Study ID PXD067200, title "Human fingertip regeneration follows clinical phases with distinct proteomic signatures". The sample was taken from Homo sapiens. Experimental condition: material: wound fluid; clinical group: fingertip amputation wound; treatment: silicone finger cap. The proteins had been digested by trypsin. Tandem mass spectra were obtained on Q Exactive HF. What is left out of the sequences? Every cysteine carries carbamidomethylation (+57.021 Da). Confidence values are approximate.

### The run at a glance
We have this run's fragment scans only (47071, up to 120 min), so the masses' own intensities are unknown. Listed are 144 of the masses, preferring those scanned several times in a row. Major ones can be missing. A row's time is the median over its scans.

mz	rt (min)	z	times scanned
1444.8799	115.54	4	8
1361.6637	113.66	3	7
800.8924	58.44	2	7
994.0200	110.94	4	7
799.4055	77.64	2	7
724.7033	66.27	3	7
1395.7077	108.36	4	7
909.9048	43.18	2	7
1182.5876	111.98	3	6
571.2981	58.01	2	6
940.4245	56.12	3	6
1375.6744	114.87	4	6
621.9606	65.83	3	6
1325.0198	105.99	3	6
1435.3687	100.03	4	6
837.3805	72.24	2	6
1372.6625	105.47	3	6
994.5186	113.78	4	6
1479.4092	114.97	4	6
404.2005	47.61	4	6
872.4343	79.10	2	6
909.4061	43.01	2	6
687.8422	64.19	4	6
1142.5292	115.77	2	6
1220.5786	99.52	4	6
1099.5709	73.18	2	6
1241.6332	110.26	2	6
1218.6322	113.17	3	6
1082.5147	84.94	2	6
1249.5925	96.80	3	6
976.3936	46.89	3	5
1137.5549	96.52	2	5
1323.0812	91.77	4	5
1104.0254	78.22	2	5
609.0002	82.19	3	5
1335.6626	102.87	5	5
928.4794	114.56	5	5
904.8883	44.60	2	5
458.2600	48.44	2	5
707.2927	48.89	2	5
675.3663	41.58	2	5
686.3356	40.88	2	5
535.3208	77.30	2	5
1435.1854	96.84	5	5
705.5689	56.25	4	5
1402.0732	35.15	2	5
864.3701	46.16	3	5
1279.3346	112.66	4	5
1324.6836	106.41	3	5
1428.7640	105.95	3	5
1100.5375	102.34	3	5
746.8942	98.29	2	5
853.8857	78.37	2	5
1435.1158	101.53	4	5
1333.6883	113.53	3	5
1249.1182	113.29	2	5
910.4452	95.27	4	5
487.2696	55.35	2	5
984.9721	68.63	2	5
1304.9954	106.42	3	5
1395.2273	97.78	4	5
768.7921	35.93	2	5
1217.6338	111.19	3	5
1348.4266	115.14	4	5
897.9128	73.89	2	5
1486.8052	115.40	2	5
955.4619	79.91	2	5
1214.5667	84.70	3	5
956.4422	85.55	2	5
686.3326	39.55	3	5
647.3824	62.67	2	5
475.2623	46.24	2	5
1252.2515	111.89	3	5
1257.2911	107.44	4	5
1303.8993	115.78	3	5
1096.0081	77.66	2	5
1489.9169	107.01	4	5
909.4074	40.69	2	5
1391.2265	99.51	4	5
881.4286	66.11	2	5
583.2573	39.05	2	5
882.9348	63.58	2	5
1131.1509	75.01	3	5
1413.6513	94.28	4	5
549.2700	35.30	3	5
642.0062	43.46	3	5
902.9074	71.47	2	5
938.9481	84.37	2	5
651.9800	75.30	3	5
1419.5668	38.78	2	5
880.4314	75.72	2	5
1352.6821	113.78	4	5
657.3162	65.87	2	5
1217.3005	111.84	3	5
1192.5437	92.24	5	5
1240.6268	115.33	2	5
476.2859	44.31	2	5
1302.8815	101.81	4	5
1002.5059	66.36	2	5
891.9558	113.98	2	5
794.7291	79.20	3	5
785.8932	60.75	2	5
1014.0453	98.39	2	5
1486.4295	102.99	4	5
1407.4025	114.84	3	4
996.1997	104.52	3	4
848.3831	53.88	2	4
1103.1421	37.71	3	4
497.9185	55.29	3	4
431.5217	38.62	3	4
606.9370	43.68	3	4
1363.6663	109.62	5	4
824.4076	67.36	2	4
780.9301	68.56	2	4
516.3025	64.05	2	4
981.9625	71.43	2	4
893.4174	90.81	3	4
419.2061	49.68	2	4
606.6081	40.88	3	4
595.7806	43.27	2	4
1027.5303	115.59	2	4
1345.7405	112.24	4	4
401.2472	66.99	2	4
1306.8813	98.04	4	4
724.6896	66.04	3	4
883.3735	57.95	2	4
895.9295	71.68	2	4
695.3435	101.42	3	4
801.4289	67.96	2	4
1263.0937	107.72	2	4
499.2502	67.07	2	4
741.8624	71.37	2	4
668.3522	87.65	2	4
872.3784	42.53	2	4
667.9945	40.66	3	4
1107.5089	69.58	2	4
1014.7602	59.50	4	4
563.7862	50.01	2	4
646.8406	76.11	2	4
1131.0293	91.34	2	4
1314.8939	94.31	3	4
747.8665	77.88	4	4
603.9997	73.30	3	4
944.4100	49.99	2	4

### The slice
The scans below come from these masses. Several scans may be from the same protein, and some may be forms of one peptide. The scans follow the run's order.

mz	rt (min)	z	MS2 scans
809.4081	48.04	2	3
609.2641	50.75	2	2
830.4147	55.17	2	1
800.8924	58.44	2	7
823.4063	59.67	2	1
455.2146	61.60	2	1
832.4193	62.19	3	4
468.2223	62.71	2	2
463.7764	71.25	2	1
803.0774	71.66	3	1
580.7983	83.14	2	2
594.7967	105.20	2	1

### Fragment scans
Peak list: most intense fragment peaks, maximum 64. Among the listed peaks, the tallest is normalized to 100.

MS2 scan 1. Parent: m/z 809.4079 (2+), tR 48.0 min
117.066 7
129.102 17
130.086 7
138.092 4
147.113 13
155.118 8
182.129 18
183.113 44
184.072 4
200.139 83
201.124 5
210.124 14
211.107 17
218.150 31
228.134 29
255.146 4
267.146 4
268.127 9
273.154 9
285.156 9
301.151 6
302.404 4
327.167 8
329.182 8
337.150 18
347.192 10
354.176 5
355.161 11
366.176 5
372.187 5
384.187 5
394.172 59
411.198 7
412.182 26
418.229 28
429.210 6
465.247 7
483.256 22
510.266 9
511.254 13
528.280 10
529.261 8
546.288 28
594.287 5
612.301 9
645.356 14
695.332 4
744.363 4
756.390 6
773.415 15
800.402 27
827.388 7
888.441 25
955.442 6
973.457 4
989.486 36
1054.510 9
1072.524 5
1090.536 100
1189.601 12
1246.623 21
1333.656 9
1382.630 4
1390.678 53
Assignments: {"129.10": "y1-H2O", "130.09": "y1-NH3", "147.11": "y1", "200.14": "a2", "201.12": "y2-NH3", "210.12": "b2-H2O", "211.11": "b2-NH3", "218.15": "y2", "228.13": "b2", "267.15": "b3-H2O", "268.13": "b3-NH3", "285.16": "b3", "301.15": "int VGSG", "329.18": "y3-H2O", "347.19": "y3", "354.18": "b4-H2O", "355.16": "b4-NH3", "372.19": "b4", "411.20": "b5-H2O", "412.18": "b5-NH3", "418.23": "y4", "429.21": "b5", "510.27": "b6-H2O", "511.25": "b6-NH3", "528.28": "b6", "529.26": "y5-NH3", "546.29": "y5", "612.30": "b7-NH3", "645.36": "y6", "756.39": "y7-NH3", "773.42": "y7", "800.40": "prec-H2O²⁺", "827.39": "b9-H2O", "888.44": "y8", "955.44": "b10-H2O", "973.46": "b10", "989.49": "y9", "1054.51": "b11-H2O", "1072.52": "b11", "1090.54": "y10", "1189.60": "y11", "1246.62": "y12", "1333.66": "y13", "1390.68": "y14"}
Suggested sequence: QVGSGVTTDQVQAEAK
P(correct): 99%

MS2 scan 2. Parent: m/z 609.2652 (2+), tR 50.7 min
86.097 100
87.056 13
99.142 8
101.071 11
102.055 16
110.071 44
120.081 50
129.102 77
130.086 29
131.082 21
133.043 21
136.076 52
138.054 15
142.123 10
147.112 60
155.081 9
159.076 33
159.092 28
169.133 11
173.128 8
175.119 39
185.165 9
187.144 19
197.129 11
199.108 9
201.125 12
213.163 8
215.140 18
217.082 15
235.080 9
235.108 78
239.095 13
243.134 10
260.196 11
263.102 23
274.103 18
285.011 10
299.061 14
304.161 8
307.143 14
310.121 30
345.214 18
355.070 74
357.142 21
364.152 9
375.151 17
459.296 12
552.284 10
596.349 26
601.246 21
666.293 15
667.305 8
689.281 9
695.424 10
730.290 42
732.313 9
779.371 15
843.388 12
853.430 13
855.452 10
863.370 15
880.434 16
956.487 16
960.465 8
Assignments: {"86.10": "imm(L/I)", "102.06": "imm(E)", "120.08": "imm(F)", "129.10": "y1-H2O", "130.09": "y1-NH3", "131.08": "a2", "133.04": "imm(C(cam))", "147.11": "y1", "159.08": "b2", "274.10": "b3", "307.14": "y2", "357.14": "b4-H2O", "375.15": "b4", "601.25": "y4", "666.29": "y5-CH4SO", "730.29": "y5", "779.37": "y6-CH4SO"}
Suggested sequence: TGDTIEFM[+15.9949]CK
P(correct): 99%

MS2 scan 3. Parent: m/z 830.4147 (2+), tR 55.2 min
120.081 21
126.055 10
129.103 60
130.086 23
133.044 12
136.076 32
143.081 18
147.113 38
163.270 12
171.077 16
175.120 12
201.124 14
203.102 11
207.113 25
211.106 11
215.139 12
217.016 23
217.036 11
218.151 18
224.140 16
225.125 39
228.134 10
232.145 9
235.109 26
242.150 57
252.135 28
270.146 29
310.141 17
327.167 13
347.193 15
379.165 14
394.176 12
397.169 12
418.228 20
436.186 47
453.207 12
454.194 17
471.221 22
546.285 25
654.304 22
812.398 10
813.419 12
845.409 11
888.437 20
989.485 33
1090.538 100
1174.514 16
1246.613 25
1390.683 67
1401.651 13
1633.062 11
Relative to scan 1, the neutral mass is about 42.01 Da heavier. The peaks in common include that scan's y3, y4, y5, y8, y9, y10, y12 and y14. Shifted by that mass: scan 1's b2 to 270.15, b3 to 327.17, b5 to 471.22.
Assignments: {"129.10": "y1-H2O", "130.09": "y1-NH3", "143.08": "a1", "147.11": "y1", "171.08": "b1", "201.12": "y2-NH3", "203.10": "int TT", "218.15": "y2", "228.13": "int QV", "242.15": "a2", "252.14": "b2-H2O", "270.15": "b2", "310.14": "b3-NH3", "327.17": "b3", "347.19": "y3", "397.17": "b4-NH3", "418.23": "y4", "453.21": "b5-H2O", "454.19": "b5-NH3", "471.22": "b5", "546.29": "y5", "654.30": "b7-NH3", "888.44": "y8", "989.49": "y9", "1090.54": "y10", "1246.61": "y12", "1390.68": "y14"}
Suggested sequence: [+42.0106]-QVGSGVTTDQVQAEAK
P(correct): 70%
Also possible: something unlisted (confidence 30%)

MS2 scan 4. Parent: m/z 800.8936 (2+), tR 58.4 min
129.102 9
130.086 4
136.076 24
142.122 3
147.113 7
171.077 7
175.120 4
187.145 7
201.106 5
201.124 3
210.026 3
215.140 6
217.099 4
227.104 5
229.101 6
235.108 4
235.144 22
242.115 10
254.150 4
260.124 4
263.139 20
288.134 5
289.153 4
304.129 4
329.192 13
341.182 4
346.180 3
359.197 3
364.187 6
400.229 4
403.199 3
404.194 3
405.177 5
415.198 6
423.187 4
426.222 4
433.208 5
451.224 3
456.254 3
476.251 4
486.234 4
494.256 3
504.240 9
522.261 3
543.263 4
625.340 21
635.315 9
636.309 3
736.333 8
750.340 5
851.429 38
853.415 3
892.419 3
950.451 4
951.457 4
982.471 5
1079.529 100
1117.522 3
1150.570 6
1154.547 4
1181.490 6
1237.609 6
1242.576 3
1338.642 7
Assignments: {"136.08": "imm(Y)", "175.12": "y1", "201.11": "int PM-CO", "201.12": "int VT", "227.10": "int PE", "229.10": "int PM", "235.14": "a2", "242.12": "int TSA-H2O", "260.12": "int TSA", "263.14": "b2", "329.19": "y3", "346.18": "b3-H2O", "364.19": "b3", "400.23": "y4", "426.22": "y8²⁺", "433.21": "b4-H2O", "451.22": "b4", "494.26": "a5", "504.24": "b5-H2O", "522.26": "b5", "625.34": "y6", "750.34": "b7", "851.43": "y8", "982.47": "y9", "1079.53": "y10", "1150.57": "y11", "1237.61": "y12", "1338.64": "y13"}
Suggested sequence: YVTSAPMPEPQAPGR
P(correct): 99%

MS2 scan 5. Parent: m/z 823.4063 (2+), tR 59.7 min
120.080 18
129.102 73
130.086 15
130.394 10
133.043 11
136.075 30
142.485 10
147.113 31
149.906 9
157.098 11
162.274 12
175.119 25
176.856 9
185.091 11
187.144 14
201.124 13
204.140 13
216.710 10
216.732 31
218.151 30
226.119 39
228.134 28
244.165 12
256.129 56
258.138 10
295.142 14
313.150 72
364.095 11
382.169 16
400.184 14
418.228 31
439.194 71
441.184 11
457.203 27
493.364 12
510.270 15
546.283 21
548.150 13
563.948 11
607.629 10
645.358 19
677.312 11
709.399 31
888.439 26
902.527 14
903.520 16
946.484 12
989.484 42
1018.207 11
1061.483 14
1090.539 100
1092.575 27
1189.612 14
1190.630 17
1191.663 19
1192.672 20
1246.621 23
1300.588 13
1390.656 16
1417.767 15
Compared with scan 1, this peptide measures about 28.00 Da heavier. Shared peaks include scan 1's y5, y6, y8, y9, y10, y11, y12 and y14. Moved by the same mass: scan 1's b2 to 256.13, b3 to 313.15, b4 to 400.18, b5 to 457.20.
Assignments: {"129.10": "y1-H2O", "130.09": "y1-NH3", "147.11": "y1", "157.10": "int VG", "201.12": "y2-NH3", "218.15": "y2", "228.13": "a2", "256.13": "b2", "295.14": "b3-H2O", "313.15": "b3", "382.17": "b4-H2O", "400.18": "b4", "418.23": "y4", "439.19": "b5-H2O", "457.20": "b5", "546.28": "y5", "645.36": "y6", "888.44": "y8", "989.48": "y9", "1090.54": "y10", "1189.61": "y11", "1246.62": "y12", "1390.66": "y14"}
Suggested sequence: [+27.9949]-QVGSGVTTDQVQAEAK
P(correct): 90%

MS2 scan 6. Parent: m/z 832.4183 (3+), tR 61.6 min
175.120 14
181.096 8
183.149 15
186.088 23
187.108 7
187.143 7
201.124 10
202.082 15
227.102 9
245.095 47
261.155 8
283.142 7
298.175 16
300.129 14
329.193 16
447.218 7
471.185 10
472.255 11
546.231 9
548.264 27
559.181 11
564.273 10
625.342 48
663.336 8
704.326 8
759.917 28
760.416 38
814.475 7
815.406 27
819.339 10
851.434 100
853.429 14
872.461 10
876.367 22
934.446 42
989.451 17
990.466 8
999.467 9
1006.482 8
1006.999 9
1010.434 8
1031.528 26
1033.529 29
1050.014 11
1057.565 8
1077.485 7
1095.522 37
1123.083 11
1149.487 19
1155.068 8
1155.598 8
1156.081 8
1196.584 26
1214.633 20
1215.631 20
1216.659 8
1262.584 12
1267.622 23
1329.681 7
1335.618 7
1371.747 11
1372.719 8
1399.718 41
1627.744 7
Assignments: {"175.12": "y1", "186.09": "b2", "283.14": "b3", "298.18": "int PLS", "329.19": "y3", "548.26": "y10²⁺", "625.34": "y6", "851.43": "y8", "1007.00": "y18²⁺", "1031.53": "y10-CH4SO", "1095.52": "y10", "1155.60": "y21²⁺", "1329.68": "b12", "1627.74": "b15-NH3"}
Suggested sequence: GQPLSPEK[+42.0106]YVTSAPM[+15.9949]PEPQAPGR
P(correct): 35%
Also possible: something unlisted (confidence 65%)

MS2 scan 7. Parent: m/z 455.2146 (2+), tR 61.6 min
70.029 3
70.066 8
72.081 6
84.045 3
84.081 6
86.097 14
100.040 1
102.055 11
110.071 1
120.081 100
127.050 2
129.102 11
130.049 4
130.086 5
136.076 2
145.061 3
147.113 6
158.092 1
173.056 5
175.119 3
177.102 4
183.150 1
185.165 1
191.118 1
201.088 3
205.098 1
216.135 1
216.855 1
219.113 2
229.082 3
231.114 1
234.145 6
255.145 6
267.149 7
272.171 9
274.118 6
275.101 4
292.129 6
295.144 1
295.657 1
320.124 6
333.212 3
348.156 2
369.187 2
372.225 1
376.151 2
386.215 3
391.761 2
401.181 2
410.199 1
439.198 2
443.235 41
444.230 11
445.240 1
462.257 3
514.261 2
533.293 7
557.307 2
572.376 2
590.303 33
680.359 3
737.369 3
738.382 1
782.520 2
Assignments: {"70.07": "imm(P)", "120.08": "imm(F)", "145.06": "a2", "158.09": "y1-NH3", "173.06": "b2", "175.12": "y1", "177.10": "int GF-CO", "205.10": "int GF", "255.15": "y2-NH3", "267.15": "int FF-CO", "272.17": "y2", "292.13": "a3", "295.14": "int FF", "295.66": "y5²⁺", "320.12": "b3", "369.19": "y6²⁺", "386.22": "y3", "443.24": "y4", "590.30": "y5", "737.37": "y6"}
Suggested sequence: DGFFGNPR
P(correct): 99%

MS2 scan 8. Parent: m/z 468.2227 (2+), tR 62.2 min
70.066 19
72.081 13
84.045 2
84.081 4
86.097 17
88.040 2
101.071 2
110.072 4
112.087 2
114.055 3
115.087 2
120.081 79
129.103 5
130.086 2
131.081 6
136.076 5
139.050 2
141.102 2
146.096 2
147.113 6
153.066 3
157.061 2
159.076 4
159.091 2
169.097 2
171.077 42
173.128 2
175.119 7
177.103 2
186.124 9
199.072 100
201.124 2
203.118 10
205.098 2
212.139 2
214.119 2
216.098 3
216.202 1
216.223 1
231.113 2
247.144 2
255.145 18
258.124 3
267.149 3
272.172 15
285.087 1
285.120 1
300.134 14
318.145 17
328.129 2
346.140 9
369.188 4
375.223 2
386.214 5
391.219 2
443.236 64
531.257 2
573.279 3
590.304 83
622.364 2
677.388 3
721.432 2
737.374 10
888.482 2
Against scan 7, the neutral mass is about 26.02 Da heavier. Recurring here: scan 7's y1, y2, y3, y4, y5, y6 and y6²⁺. Moved by the same mass: that scan's b2 to 199.07, b3 to 346.14.
Assignments: {"70.07": "imm(P)", "88.04": "imm(D)", "112.09": "imm(R-NH3)", "114.06": "a1", "120.08": "imm(F)", "171.08": "a2", "175.12": "y1", "177.10": "int GF-CO", "199.07": "b2", "205.10": "int GF", "255.15": "y2-NH3", "272.17": "y2", "318.15": "a3", "328.13": "b3-H2O", "346.14": "b3", "369.19": "y6²⁺", "386.21": "y3", "443.24": "y4", "573.28": "y5-NH3", "590.30": "y5", "737.37": "y6"}
Suggested sequence: [+26.0157]-DGFFGNPR
P(correct): 85%
Also possible: something unlisted (confidence 15%)

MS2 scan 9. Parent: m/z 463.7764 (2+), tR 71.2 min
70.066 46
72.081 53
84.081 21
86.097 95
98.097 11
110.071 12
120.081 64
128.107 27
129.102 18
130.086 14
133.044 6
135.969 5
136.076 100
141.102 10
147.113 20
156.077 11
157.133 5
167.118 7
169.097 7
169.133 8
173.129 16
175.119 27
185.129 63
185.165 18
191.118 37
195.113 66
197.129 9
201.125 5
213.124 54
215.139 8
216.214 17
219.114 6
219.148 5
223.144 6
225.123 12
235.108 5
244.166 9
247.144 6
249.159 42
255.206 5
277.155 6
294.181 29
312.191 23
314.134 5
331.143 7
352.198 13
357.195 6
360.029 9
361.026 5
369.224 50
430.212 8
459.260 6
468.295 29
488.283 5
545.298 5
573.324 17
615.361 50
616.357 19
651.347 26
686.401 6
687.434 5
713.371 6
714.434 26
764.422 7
Assignments: {"70.07": "imm(P)", "72.08": "imm(V)", "98.10": "a1", "120.08": "imm(F)", "169.13": "int VP-CO", "175.12": "y1", "185.13": "a2", "195.11": "b2-H2O", "197.13": "int VP", "213.12": "b2", "219.15": "int VF-CO", "247.14": "int VF", "294.18": "b3-H2O", "312.19": "b3", "352.20": "y3-NH3", "369.22": "y3", "459.26": "b4", "468.30": "y4", "615.36": "y5", "714.43": "y6"}
Suggested sequence: [+26.0157]-VSVFVPPR
P(correct): 90%

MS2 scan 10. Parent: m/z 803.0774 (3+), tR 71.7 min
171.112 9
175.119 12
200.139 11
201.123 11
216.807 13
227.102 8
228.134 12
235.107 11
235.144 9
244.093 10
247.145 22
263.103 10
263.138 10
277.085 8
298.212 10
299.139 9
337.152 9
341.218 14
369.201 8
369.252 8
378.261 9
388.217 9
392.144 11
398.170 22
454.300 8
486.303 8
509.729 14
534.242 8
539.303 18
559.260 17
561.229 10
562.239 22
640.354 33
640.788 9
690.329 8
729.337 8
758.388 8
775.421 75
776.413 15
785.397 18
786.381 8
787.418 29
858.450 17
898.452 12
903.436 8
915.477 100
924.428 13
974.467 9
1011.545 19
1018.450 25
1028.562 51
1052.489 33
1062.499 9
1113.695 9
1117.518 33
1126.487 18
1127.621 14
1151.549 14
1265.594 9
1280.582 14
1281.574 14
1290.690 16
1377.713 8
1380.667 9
Assignments: {"171.11": "int LG", "175.12": "y1", "235.14": "int VY-CO", "244.09": "int EN", "263.14": "int VY", "369.20": "y3", "509.73": "b8²⁺", "539.30": "y5", "559.26": "b9²⁺", "640.35": "y6", "640.79": "b10²⁺", "690.33": "b11²⁺", "787.42": "y7", "858.45": "y8", "898.45": "y9-NH3", "915.48": "y9", "1011.55": "y10-NH3", "1018.45": "b8", "1028.56": "y10", "1117.52": "b9", "1127.62": "y11", "1280.58": "b10", "1290.69": "y12"}
Suggested sequence: M[+15.9949]LQKEENEVYVLGAFTGLHGR
P(correct): 99%
Another precursor seems to contribute: QVLLVGAPTYDDVSK, charge 2, m/z 802.93; its peaks: b2 228.13, b3 341.22, b4 454.30, y8 924.43, y10 1052.49, y11 1151.55

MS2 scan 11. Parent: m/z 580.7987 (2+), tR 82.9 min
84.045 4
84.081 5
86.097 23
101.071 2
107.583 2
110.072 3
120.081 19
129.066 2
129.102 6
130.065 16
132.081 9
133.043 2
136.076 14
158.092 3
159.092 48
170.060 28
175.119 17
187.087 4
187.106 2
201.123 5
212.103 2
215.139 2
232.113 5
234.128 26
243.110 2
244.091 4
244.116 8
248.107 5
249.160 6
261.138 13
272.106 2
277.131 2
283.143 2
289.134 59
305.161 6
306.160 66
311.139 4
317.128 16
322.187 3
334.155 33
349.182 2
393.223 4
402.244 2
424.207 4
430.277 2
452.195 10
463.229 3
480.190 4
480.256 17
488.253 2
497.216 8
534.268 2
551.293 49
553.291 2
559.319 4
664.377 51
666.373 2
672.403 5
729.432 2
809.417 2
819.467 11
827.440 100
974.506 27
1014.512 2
Assignments: {"86.10": "imm(L/I)", "120.08": "imm(F)", "136.08": "imm(Y)", "158.09": "y1-NH3", "159.09": "imm(W)", "175.12": "y1", "283.14": "int FY-CO", "305.16": "y2-NH3", "306.16": "a2", "311.14": "int FY", "322.19": "y2", "334.16": "b2", "393.22": "y3", "463.23": "y4-NH3", "480.26": "y4", "497.22": "b3", "534.27": "y5-NH3", "551.29": "y5", "664.38": "y6", "827.44": "y7", "974.51": "y8"}
Suggested sequence: WFYIASAFR
P(correct): 99%
Another precursor seems to contribute: GADVFLEALAR, charge 2, m/z 581.32; its peaks: b2 129.07, b3 244.09, y4 430.28, y5 559.32, y6 672.40, y7 819.47

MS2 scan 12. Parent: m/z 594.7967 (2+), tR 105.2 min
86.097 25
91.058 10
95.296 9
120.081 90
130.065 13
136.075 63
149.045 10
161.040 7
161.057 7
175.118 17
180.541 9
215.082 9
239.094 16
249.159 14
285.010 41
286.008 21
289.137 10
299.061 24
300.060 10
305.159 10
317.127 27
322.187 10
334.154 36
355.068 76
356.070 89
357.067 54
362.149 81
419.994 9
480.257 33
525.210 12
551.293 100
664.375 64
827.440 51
Relative to scan 11, this peptide measures about 28.00 Da heavier. Recurring here: that scan's y1, y2, y4, y5, y6 and y7. Moved by the same mass: scan 11's b2 to 362.15, b3 to 525.21.
Assignments: {"86.10": "imm(L/I)", "120.08": "imm(F)", "136.08": "imm(Y)", "175.12": "y1", "215.08": "b1", "305.16": "y2-NH3", "322.19": "y2", "334.15": "a2", "362.15": "b2", "480.26": "y4", "525.21": "b3", "551.29": "y5", "664.38": "y6", "827.44": "y7"}
Suggested sequence: [+27.9949]-WFYIASAFR
P(correct): 90%

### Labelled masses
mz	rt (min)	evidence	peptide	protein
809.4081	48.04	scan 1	QVGSGVTTDQVQAEAK	IGHM (or a close relative)
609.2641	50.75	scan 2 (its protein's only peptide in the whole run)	TGDTIEFM[+15.9949]CK	CFHR3 (or a close relative) (rests on one peptide)
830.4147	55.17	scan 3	[+42.0106]-QVGSGVTTDQVQAEAK (uncertain)	IGHM (or a close relative), if the peptide is right
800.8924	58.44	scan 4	YVTSAPMPEPQAPGR	IGHM (or a close relative)
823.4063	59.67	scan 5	[+27.9949]-QVGSGVTTDQVQAEAK	IGHM (or a close relative)
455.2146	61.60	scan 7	DGFFGNPR	IGHM (or a close relative)
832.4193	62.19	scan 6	GQPLSPEK[+42.0106]YVTSAPM[+15.9949]PEPQAPGR (only a guess)	IGHM, if the peptide is right
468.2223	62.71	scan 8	[+26.0157]-DGFFGNPR	IGHM (or a close relative)
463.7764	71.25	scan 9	[+26.0157]-VSVFVPPR	IGHM (or a close relative)
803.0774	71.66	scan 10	M[+15.9949]LQKEENEVYVLGAFTGLHGR	VNN2
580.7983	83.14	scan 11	WFYIASAFR	ORM1 (or a close relative)
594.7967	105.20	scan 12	[+27.9949]-WFYIASAFR	ORM1 (or a close relative)

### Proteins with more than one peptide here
- Scans 1, 4, 5, 7, 8 and 9: 4 peptides of Immunoglobulin heavy constant mu (IGHM, P01871). These scans cover residues 113-128, 154-169 and 377-391 of its 474 residues. Each could also come from a close relative. Scans 3 and 6 may belong here too.